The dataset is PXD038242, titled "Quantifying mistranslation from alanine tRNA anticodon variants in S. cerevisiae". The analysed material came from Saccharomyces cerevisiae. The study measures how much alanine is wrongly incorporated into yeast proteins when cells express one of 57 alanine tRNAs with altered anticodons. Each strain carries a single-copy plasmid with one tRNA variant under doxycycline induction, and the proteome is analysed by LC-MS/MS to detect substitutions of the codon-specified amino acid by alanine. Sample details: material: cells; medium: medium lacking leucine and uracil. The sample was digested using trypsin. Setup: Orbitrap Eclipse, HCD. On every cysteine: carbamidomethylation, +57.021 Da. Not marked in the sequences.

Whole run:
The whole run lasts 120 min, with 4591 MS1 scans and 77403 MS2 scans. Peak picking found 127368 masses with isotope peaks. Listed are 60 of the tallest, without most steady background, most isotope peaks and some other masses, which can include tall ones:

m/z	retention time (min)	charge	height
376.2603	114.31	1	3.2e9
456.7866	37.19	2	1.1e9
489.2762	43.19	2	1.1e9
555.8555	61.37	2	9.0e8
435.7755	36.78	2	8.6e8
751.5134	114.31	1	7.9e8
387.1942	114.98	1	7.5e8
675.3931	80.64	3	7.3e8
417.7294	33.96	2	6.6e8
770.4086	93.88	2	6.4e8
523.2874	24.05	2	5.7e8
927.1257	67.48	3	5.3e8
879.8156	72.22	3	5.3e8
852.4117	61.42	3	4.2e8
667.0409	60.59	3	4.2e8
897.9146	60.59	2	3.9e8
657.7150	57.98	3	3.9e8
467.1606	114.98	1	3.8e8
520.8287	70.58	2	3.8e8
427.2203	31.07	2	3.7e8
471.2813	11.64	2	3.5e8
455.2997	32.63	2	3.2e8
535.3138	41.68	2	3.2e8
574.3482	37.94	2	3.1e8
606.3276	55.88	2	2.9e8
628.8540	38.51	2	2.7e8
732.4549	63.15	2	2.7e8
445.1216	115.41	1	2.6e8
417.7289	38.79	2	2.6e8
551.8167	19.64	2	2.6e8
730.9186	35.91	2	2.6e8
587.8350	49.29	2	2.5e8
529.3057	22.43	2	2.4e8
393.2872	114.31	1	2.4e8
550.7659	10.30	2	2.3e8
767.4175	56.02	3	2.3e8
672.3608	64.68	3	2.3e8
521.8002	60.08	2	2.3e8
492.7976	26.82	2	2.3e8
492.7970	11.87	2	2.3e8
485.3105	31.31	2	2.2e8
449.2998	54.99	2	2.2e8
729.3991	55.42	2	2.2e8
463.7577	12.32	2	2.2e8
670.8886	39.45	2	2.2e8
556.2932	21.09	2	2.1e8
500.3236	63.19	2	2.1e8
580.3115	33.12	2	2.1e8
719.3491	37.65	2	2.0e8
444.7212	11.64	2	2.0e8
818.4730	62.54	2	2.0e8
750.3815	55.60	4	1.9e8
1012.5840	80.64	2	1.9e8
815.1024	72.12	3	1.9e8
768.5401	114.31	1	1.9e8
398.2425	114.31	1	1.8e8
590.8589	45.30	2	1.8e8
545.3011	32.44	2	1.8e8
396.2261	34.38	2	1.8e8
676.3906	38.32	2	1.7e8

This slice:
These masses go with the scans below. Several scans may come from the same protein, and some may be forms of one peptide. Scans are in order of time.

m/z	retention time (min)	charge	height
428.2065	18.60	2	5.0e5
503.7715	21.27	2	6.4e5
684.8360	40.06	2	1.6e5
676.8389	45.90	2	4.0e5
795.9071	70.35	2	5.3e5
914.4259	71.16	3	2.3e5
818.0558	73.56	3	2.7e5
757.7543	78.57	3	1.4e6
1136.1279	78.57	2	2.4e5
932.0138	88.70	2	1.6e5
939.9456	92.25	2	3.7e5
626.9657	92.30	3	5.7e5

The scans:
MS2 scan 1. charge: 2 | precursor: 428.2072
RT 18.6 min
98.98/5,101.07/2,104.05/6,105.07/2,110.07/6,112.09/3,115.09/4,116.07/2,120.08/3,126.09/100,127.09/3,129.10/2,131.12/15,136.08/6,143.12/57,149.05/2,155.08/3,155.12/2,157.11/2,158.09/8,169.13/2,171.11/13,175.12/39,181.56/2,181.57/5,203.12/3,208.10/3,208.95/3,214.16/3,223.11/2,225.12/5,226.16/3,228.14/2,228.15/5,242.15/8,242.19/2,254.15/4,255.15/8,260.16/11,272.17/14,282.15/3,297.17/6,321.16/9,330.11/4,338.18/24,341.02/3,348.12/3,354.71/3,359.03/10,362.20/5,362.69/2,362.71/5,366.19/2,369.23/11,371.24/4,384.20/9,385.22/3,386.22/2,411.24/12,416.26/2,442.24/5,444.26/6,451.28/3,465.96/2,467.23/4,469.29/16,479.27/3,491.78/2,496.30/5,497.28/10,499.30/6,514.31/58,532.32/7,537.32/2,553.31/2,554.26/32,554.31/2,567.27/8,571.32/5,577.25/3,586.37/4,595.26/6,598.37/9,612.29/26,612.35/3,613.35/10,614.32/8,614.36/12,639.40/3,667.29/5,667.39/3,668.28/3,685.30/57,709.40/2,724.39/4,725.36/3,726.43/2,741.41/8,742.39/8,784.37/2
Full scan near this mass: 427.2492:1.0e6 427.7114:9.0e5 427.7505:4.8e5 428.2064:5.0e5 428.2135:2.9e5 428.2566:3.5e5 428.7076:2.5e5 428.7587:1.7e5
First choice: AVMSEYR (99%)
Protein: Ribosome-interacting GTPase 1 (RBG1, P39729)
Assigned peaks:
- 104.05: immonium M
- 112.09: immonium R-NH3
- 136.08: immonium Y
- 143.12: a2
- 157.11: y1-H2O
- 158.09: y1-NH3
- 171.11: b2
- 175.12: y1
- 321.16: y2-NH3
- 330.11: int MSE-H2O
- 338.18: y2
- 348.12: int MSE
- 467.23: y3
- 554.26: y4
- 667.29: y5-H2O
- 685.30: y5
- 784.37: y6
Probably co-isolated: IQDLNPR (2+, m/z 428.24): b2 242.15, y2 272.17, y3 386.22, y4 499.30, y5 614.32, y6 742.39

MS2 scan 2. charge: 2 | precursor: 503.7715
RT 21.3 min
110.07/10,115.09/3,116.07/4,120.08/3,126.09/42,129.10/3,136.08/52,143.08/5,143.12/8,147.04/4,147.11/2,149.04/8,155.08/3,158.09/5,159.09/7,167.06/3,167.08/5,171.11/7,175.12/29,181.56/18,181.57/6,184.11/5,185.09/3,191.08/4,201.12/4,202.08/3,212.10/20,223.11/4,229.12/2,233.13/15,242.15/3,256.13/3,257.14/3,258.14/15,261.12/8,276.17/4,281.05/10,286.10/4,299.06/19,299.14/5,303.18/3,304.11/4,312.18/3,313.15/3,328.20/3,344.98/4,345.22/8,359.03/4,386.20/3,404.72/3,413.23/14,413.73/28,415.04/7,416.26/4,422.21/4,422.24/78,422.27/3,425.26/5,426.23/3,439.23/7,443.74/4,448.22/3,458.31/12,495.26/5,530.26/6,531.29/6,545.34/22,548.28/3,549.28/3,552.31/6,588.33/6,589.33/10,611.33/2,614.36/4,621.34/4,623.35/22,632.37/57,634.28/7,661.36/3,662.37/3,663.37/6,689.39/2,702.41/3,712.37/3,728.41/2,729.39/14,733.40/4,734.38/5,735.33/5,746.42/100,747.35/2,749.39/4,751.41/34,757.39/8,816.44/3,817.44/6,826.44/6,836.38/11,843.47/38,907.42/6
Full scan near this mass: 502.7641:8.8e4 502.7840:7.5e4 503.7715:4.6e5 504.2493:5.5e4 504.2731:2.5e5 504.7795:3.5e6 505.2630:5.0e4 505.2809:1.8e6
First choice: YPNSSLK(+42.01)R (99%)
Protein: Outer spore wall protein 7 (OSW7, P43611)
Assigned peaks:
- 126.09: immonium K(ac)-NH3
- 136.08: immonium Y
- 143.12: immonium K(ac)
- 158.09: y1-NH3
- 175.12: y1
- 184.11: int PN-CO
- 201.12: int SL
- 202.08: int NS
- 212.10: int PN
- 233.13: a2
- 261.12: b2
- 299.14: int PNS
- 328.20: y2-NH3
- 345.22: y2
- 413.23: y7-H2O++
- 413.73: y7-NH3++
- 422.24: y7++
- 458.31: y3
- 495.26: prec-NH3++
- 545.34: y4
- 614.36: y5-H2O
- 632.37: y5
- 728.41: y6-H2O
- 729.39: y6-NH3
- 746.42: y6
- 826.44: y7-NH3
- 843.47: y7
Probably co-isolated: VATTGEWDK (2+, m/z 503.75): y1 147.11, b2 171.11, y3 448.22, y5 634.28, y6 735.33, y7 836.38, y8 907.42

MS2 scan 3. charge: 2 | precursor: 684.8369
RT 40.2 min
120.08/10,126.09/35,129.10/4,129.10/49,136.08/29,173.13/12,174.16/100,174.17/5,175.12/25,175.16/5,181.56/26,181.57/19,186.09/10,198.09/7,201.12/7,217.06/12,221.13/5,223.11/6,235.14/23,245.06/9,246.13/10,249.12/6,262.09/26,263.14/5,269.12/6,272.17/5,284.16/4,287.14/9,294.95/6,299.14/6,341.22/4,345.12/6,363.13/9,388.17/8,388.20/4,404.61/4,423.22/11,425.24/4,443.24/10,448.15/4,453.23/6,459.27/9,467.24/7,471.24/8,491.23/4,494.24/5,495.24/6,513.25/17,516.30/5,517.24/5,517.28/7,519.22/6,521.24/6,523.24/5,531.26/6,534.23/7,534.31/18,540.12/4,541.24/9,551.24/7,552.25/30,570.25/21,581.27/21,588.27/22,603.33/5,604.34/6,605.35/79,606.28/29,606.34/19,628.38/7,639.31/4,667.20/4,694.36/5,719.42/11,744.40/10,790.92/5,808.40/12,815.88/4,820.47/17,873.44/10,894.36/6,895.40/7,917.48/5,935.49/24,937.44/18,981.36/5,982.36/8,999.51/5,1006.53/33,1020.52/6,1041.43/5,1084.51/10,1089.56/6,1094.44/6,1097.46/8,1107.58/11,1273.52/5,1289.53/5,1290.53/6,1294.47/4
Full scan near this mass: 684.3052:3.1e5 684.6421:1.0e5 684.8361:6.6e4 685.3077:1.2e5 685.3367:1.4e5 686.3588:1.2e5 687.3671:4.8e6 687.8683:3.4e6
First choice: M(+15.99)NTADTLFK(+42.01)NR (99%)
Protein: Outer spore wall protein 7 (OSW7, P43611)
Assigned peaks:
- 120.08: immonium F
- 126.09: immonium K(ac)-NH3
- 175.12: y1
- 198.09: b2-CH4SO
- 245.06: b2-NH3
- 262.09: b2
- 299.14: b3-CH4SO
- 345.12: b3-H2O
- 363.13: b3
- 459.27: y3
- 606.34: y4
- 719.42: y5
- 820.47: y6
- 917.48: y7-H2O
- 935.49: y7
- 1006.53: y8
- 1089.56: y9-H2O
- 1107.58: y9

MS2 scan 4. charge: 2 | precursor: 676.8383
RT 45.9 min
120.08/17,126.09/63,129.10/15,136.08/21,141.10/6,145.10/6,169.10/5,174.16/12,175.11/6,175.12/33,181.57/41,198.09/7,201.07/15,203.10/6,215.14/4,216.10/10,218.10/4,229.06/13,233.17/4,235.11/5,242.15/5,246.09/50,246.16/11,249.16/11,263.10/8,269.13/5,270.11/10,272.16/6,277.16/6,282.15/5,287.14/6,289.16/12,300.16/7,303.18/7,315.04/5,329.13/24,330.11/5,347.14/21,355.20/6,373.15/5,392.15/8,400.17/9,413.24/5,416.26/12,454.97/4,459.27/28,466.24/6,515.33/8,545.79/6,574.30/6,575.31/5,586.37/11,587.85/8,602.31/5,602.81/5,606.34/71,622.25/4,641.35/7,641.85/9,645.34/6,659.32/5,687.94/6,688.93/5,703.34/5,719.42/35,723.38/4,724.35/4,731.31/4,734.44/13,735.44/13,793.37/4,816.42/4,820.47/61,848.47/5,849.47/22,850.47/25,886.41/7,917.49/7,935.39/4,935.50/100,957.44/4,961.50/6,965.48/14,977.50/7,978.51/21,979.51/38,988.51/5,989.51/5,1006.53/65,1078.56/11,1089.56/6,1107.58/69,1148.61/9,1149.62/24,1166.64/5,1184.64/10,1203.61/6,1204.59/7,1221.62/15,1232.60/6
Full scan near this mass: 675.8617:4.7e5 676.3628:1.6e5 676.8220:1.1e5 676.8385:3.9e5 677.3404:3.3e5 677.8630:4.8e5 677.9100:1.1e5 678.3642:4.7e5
Relative to scan 3, the neutral mass is about 16.00 Da lighter. Recurring here: that scan's y1, y3, y4, y5, y6, y7, y8 and y9. Shifted by that mass: that scan's b2 to 246.09, b3 to 347.14.
First choice: MNTADTLFK(+42.01)NR (99%)
Protein: Outer spore wall protein 7 (OSW7, P43611)
Assigned peaks:
- 120.08: immonium F
- 126.09: immonium K(ac)-NH3
- 175.12: y1
- 198.09: int NT-H2O
- 215.14: int TL
- 216.10: int NT
- 218.10: a2
- 229.06: b2-NH3
- 246.09: b2
- 269.13: int NTA-H2O
- 287.14: int NTA
- 289.16: y2
- 329.13: b3-H2O
- 330.11: b3-NH3
- 347.14: b3
- 400.17: b4-H2O
- 459.27: y3
- 545.79: y9-NH3++
- 602.31: y10-H2O++
- 602.81: y10-H2O++ 13C
- 606.34: y4
- 719.42: y5
- 820.47: y6
- 917.49: y7-H2O
- 935.50: y7
- 988.51: y8-H2O
- 989.51: y8-NH3
- 1006.53: y8
- 1089.56: y9-H2O
- 1107.58: y9
- 1203.61: y10-H2O
- 1204.59: y10-NH3
- 1221.62: y10

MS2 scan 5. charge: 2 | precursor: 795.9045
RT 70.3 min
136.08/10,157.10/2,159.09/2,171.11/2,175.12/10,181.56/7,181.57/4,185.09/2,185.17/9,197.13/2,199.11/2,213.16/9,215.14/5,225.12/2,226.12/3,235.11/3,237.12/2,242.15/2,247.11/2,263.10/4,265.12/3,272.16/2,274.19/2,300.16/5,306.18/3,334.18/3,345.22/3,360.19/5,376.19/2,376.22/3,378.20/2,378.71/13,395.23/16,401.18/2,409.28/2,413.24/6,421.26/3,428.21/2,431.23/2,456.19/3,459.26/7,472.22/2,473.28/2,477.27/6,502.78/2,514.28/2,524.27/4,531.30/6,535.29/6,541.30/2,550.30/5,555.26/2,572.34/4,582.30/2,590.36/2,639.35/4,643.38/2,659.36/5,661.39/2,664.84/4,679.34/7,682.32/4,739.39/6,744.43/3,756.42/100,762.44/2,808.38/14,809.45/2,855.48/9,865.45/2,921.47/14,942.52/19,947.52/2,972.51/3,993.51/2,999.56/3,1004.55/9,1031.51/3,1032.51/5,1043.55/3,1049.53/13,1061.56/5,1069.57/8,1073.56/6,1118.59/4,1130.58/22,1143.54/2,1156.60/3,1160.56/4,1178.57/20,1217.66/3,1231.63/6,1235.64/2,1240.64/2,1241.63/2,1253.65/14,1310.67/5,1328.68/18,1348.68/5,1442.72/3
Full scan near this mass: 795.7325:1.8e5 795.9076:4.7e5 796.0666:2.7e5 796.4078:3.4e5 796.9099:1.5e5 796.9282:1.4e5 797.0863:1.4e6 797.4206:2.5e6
First choice: ELK(+42.01)EQLEEEFVR (99%)
Protein: Outer spore wall protein 7 (OSW7, P43611)
Assigned peaks:
- 175.12: y1
- 215.14: a2
- 225.12: b2-H2O
- 274.19: y2
- 376.19: int EFV
- 395.23: b3-H2O
- 413.24: b3
- 421.26: y3
- 428.21: int K(+42.01)EQ
- 524.27: b4-H2O
- 541.30: int LK(+42.01)EQ
- 550.30: y4
- 679.34: y5
- 808.38: y6
- 921.47: y7
- 1031.51: y8-H2O
- 1032.51: y8-NH3
- 1049.53: y8
- 1160.56: y9-H2O
- 1178.57: y9
- 1348.68: y10

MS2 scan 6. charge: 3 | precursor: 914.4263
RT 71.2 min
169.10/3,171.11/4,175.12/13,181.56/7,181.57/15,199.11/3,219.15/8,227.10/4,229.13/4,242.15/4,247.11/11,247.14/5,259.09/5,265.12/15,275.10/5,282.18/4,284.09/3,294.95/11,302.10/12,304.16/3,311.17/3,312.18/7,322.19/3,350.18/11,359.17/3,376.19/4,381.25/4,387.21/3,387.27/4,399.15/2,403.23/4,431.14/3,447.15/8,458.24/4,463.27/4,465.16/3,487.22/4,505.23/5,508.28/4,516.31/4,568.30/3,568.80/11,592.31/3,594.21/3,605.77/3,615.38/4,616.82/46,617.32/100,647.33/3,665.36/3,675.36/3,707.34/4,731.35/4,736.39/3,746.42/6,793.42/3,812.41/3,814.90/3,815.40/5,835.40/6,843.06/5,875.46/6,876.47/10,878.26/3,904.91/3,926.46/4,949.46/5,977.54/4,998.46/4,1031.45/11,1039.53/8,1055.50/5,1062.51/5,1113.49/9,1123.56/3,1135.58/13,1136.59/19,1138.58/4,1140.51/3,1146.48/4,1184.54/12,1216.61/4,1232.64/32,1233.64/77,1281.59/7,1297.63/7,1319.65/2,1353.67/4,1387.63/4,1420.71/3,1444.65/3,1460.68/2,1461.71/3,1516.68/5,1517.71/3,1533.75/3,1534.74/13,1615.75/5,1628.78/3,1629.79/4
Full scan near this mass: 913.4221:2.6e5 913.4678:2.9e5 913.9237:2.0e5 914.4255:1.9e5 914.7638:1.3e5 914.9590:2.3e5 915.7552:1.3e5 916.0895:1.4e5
First choice: (+42.01)-GLHLEDQYDPAYIEENHSNWLR (45%)
Protein: Outer spore wall protein 7 (OSW7, P43611), if the peptide is right
Assigned peaks:
- 175.12: y1
- 229.13: y3-NH3++
- 322.19: a3
- 350.18: b3
- 463.27: b4
- 592.31: b5
- 605.77: b10++
- 675.36: y5
- 707.34: b6
- 812.41: y6
- 814.90: y13++
- 815.40: y13++ 13C
- 835.40: b7
- 926.46: y7
- 998.46: b8
- 1055.50: y8
- 1113.49: b9
- 1184.54: y9
- 1281.59: b11
- 1297.63: y10
- 1444.65: b12
- 1460.68: y11
- 1628.78: y13
- 1629.79: y13 13C

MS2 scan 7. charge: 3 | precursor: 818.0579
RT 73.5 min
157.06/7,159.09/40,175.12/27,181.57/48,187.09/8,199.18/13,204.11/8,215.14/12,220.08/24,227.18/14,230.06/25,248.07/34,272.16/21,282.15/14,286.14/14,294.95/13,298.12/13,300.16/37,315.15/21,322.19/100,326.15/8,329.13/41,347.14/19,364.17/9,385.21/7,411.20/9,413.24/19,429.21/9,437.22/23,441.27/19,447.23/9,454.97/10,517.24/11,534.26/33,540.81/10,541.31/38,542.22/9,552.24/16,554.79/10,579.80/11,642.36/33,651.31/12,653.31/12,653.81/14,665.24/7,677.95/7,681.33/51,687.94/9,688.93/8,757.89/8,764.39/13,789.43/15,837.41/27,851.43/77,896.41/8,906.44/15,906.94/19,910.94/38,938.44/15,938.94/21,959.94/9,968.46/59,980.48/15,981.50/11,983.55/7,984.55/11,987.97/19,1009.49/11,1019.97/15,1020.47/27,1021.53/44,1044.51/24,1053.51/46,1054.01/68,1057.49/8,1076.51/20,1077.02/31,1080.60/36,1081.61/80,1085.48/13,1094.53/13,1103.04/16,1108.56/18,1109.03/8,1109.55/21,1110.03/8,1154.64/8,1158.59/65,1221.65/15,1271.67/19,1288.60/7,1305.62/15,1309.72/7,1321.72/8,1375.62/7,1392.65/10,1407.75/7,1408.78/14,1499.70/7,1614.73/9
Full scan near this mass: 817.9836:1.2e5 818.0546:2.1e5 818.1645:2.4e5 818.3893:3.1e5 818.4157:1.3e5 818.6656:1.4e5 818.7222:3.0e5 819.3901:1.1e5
First choice: CSVK(+42.01)DFCNQIHK(+42.01)SLVDDFR (90%)
Protein: Ribosome-interacting GTPase 1 (RBG1, P39729)
Assigned peaks:
- 175.12: y1
- 220.08: a2
- 230.06: b2-H2O
- 248.07: b2
- 322.19: y2
- 329.13: b3-H2O
- 347.14: b3
- 385.21: int VK(+42.01)D
- 437.22: y3
- 517.24: b4
- 552.24: y4
- 579.80: y9++
- 651.31: y5
- 764.39: y6
- 837.41: y13++
- 851.43: y7
- 910.94: y14++
- 959.94: y15-NH3++
- 968.46: y15++
- 1021.53: y8
- 1053.51: y16++
- 1054.01: y16++ 13C
- 1094.53: y17-NH3++
- 1103.04: y17++
- 1158.59: y9
- 1271.67: y10

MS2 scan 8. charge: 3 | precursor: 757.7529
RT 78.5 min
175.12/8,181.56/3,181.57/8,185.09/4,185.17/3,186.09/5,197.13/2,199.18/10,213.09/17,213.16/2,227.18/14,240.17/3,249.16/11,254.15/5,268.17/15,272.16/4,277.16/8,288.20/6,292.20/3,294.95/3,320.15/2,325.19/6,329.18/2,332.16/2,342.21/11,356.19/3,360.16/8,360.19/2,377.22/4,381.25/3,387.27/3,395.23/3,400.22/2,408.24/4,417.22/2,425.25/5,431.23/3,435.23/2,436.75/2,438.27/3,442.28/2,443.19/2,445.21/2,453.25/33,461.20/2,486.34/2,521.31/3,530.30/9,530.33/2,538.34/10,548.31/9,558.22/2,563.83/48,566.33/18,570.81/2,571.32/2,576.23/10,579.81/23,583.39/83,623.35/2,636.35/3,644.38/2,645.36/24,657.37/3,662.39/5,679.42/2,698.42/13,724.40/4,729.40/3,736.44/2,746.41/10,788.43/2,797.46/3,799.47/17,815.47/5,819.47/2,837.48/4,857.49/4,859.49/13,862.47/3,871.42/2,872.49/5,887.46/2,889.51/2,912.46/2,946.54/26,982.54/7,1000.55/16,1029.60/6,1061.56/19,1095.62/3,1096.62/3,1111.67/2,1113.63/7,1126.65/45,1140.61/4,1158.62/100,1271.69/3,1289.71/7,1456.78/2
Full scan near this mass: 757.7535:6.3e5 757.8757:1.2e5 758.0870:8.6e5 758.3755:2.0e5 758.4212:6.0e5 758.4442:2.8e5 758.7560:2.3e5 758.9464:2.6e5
First choice: IYTK(+42.01)PK(+42.01)GQIPDFTDPVVLR (90%)
Protein: Ribosome-interacting GTPase 1 (RBG1, P39729)
Assigned peaks:
- 175.12: y1
- 185.09: int PD-CO
- 185.17: int VL-CO
- 186.09: int GQ
- 197.13: int PV
- 213.09: int PD
- 213.16: int VL
- 240.17: int K(+42.01)P-CO
- 249.16: a2
- 254.15: int TK(+42.01)-H2O
- 268.17: int K(+42.01)P
- 272.16: int TK(+42.01)
- 277.16: b2
- 288.20: y2
- 292.20: y5++
- 325.19: int PK(+42.01)G
- 356.19: int K(+42.01)GQ
- 360.16: int PDF
- 360.19: b3-H2O
- 387.27: y3
- 408.24: b6++
- 417.22: int YTK(+42.01)-H2O
- 435.23: int YTK(+42.01)
- 436.75: b7++
- 438.27: int K(+42.01)PK(+42.01)
- 453.25: int PK(+42.01)GQ
- 461.20: int PDFT
- 486.34: y4
- 530.30: b4-H2O
- 548.31: b4
- 566.33: int PK(+42.01)GQI
- 570.81: y10-H2O++
- 576.23: int PDFTD
- 579.81: y10++
- 583.39: y5
- 636.35: y11++
- 645.36: b5
- 698.42: y6
- 797.46: b6-H2O
- 799.47: y7
- 815.47: b6
- 862.47: y15++
- 872.49: b7
- 946.54: y8
- 982.54: b8-H2O
- 1000.55: b8
- 1061.56: y9
- 1095.62: b9-H2O
- 1096.62: b9-H2O 13C
- 1113.63: b9
- 1140.61: y10-H2O
- 1158.62: y10
- 1456.78: y13

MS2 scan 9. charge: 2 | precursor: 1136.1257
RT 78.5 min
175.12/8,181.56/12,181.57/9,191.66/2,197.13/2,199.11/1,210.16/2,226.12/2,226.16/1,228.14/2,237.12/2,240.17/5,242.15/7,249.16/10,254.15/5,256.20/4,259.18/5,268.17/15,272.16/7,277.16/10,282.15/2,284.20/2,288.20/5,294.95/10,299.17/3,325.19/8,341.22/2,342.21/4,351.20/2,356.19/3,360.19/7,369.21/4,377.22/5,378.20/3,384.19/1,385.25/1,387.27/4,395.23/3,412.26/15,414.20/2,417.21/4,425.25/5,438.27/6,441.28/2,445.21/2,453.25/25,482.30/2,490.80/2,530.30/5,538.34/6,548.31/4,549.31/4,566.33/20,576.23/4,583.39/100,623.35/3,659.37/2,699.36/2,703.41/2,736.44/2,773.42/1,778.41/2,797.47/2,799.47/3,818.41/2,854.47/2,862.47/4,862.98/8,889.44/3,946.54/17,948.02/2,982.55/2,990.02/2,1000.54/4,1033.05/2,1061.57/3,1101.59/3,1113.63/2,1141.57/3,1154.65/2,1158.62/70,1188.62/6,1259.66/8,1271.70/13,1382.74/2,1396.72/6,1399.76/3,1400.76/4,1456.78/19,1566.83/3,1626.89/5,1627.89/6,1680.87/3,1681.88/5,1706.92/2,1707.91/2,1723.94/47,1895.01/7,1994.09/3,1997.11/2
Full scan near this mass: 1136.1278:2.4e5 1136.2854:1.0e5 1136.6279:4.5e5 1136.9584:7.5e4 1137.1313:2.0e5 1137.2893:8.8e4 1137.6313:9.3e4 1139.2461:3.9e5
Same neutral mass as scan 8, at another charge and at about the same time. Shared peaks include that scan's y3, y5, y7, y8, y9, y10, y13 and y15++.
First choice: IYTK(+42.01)PK(+42.01)GQIPDFTDPVVLR (90%)
Protein: Ribosome-interacting GTPase 1 (RBG1, P39729)
Assigned peaks:
- 175.12: y1
- 197.13: int PV
- 228.14: int K(+42.01)G
- 240.17: int K(+42.01)P-CO
- 242.15: int QI
- 249.16: a2
- 254.15: int TK(+42.01)-H2O
- 268.17: int K(+42.01)P
- 272.16: int TK(+42.01)
- 277.16: b2
- 288.20: y2
- 299.17: int GQI
- 325.19: int PK(+42.01)G
- 351.20: int TK(+42.01)P-H2O
- 356.19: int K(+42.01)GQ
- 360.19: b3-H2O
- 369.21: int TK(+42.01)P
- 378.20: b3
- 387.27: y3
- 438.27: int K(+42.01)PK(+42.01)
- 453.25: int PK(+42.01)GQ
- 530.30: b4-H2O
- 548.31: b4
- 566.33: int PK(+42.01)GQI
- 576.23: int PDFTD
- 583.39: y5
- 778.41: b13-H2O++
- 799.47: y7
- 862.47: y15++
- 862.98: y15++ 13C
- 946.54: y8
- 1000.54: b8
- 1061.57: y9
- 1113.63: b9
- 1158.62: y10
- 1271.70: y11
- 1382.74: y12-NH3
- 1399.76: y12
- 1400.76: y12 13C
- 1456.78: y13
- 1626.89: y14
- 1627.89: y14 13C
- 1706.92: y15-NH3
- 1707.91: y15-NH3 13C
- 1723.94: y15

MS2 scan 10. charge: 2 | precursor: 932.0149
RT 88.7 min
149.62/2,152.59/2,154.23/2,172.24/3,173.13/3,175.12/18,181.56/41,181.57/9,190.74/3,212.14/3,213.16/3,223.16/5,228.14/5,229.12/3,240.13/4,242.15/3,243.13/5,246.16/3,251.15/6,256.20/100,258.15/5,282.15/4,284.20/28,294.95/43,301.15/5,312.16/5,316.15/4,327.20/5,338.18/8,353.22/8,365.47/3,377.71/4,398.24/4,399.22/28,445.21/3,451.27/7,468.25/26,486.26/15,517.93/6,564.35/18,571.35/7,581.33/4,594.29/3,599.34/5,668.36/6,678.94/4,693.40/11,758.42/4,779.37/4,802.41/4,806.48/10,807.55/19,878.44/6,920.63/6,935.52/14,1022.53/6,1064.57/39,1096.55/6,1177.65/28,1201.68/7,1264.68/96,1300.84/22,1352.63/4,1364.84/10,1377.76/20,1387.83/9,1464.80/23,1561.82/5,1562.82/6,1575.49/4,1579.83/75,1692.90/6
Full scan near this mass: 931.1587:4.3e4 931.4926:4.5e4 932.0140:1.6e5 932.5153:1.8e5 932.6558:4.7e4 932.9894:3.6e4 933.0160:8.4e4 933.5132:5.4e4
First choice: K(+42.01)IDSLSIEELELLYR (99%)
Protein: Ribosome-interacting GTPase 1 (RBG1, P39729)
Assigned peaks:
- 175.12: y1
- 229.12: int ID
- 243.13: int IE
- 256.20: a2
- 284.20: b2
- 316.15: int IDS
- 338.18: y2
- 399.22: b3
- 451.27: y3
- 468.25: b4-H2O
- 486.26: b4
- 564.35: y4
- 571.35: a5
- 581.33: b5-H2O
- 599.34: b5
- 668.36: b6-H2O
- 693.40: y5
- 806.48: y6
- 935.52: y7
- 1064.57: y8
- 1177.65: y9
- 1264.68: y10
- 1377.76: y11
- 1464.80: y12
- 1561.82: y13-H2O
- 1562.82: y13-H2O 13C
- 1579.83: y13
- 1692.90: y14

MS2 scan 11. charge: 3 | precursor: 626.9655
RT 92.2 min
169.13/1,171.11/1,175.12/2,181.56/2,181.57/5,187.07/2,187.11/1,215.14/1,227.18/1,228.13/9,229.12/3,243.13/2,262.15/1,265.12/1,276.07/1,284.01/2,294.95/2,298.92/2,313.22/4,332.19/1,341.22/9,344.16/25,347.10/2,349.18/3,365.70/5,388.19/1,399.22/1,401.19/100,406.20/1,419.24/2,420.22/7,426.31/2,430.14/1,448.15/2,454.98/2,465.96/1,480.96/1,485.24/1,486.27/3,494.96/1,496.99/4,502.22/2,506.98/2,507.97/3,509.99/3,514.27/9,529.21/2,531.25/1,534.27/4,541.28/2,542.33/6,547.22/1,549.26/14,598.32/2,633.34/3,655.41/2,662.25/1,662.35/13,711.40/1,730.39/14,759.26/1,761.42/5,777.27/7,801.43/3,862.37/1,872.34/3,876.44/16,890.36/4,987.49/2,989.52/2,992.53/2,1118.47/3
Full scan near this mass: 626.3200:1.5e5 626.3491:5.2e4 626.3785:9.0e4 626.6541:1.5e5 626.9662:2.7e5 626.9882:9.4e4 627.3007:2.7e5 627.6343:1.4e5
First choice: CDATVDDLIDVLEASSR (99%)
Protein: Ribosome-interacting GTPase 1 (RBG1, P39729)
Assigned peaks:
- 175.12: y1
- 262.15: y2
- 276.07: b2
- 347.10: b3
- 349.18: y3
- 420.22: y4
- 430.14: b4-H2O
- 448.15: b4
- 529.21: b5-H2O
- 531.25: y5-H2O
- 547.22: b5
- 549.26: y5
- 662.25: b6
- 662.35: y6
- 759.26: b7-H2O
- 761.42: y7
- 777.27: b7
- 862.37: a8
- 872.34: b8-H2O
- 876.44: y8
- 890.36: b8
- 989.52: y9
- 1118.47: b10

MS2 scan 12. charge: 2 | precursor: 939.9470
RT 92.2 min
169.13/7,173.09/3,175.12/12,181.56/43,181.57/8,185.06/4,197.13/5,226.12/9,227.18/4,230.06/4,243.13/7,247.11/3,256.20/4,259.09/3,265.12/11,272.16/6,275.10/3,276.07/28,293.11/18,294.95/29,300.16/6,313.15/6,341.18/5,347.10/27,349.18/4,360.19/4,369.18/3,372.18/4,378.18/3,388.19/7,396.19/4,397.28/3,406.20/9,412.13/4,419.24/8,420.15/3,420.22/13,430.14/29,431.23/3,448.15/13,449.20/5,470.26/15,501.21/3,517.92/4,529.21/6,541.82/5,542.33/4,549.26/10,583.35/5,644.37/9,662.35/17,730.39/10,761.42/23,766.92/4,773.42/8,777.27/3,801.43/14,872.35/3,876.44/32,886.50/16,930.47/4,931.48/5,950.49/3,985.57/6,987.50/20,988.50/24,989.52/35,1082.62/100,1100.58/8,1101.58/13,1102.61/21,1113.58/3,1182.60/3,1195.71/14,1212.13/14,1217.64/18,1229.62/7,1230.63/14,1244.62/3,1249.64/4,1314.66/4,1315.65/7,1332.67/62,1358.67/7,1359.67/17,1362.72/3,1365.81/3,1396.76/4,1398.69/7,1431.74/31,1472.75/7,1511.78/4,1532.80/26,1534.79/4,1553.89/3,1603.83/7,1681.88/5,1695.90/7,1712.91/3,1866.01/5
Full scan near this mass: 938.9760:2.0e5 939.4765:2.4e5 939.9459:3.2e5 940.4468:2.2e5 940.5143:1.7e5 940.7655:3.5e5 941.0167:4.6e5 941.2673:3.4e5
Same neutral mass as scan 11, in a different charge state and at about the same time. The peaks in common include that scan's y1, y3, y4, y5, y6, y7, y8 and y9.
First choice: CDATVDDLIDVLEASSR (99%)
Protein: Ribosome-interacting GTPase 1 (RBG1, P39729)
Assigned peaks:
- 175.12: y1
- 272.16: int ATV
- 276.07: b2
- 347.10: b3
- 349.18: y3
- 420.15: a4
- 420.22: y4
- 430.14: b4-H2O
- 448.15: b4
- 529.21: b5-H2O
- 549.26: y5
- 662.35: y6
- 761.42: y7
- 777.27: b7
- 872.35: b8-H2O
- 876.44: y8
- 989.52: y9
- 1102.61: y10
- 1217.64: y11
- 1314.66: y12-H2O
- 1315.65: y12-NH3
- 1332.67: y12
- 1431.74: y13
- 1603.83: y15

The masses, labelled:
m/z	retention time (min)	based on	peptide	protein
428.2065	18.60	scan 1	AVMSEYR	RBG1
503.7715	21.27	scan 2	YPNSSLK(+42.01)R	OSW7
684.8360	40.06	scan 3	M(+15.99)NTADTLFK(+42.01)NR	OSW7
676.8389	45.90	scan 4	MNTADTLFK(+42.01)NR	OSW7
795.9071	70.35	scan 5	ELK(+42.01)EQLEEEFVR	OSW7
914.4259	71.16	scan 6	(+42.01)-GLHLEDQYDPAYIEENHSNWLR (only a guess)	OSW7, if the peptide is right
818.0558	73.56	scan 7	CSVK(+42.01)DFCNQIHK(+42.01)SLVDDFR	RBG1
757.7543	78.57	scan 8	IYTK(+42.01)PK(+42.01)GQIPDFTDPVVLR	RBG1
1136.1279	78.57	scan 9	IYTK(+42.01)PK(+42.01)GQIPDFTDPVVLR	RBG1
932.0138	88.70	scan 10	K(+42.01)IDSLSIEELELLYR	RBG1
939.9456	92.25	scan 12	CDATVDDLIDVLEASSR	RBG1
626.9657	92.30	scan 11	CDATVDDLIDVLEASSR	RBG1

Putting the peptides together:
- Scans 1, 7, 8, 9, 10, 11 and 12: 5 peptides of Ribosome-interacting GTPase 1 (RBG1, P39729). These scans cover residues 208-214, 224-240, 251-265, 296-314 and 318-336 of its 369 residues.
- Scans 2, 3, 4 and 5: 3 peptides of Outer spore wall protein 7 (OSW7, P43611). These scans cover residues 79-86 and 485-507 of its 510 residues. Scan 6 may belong here too.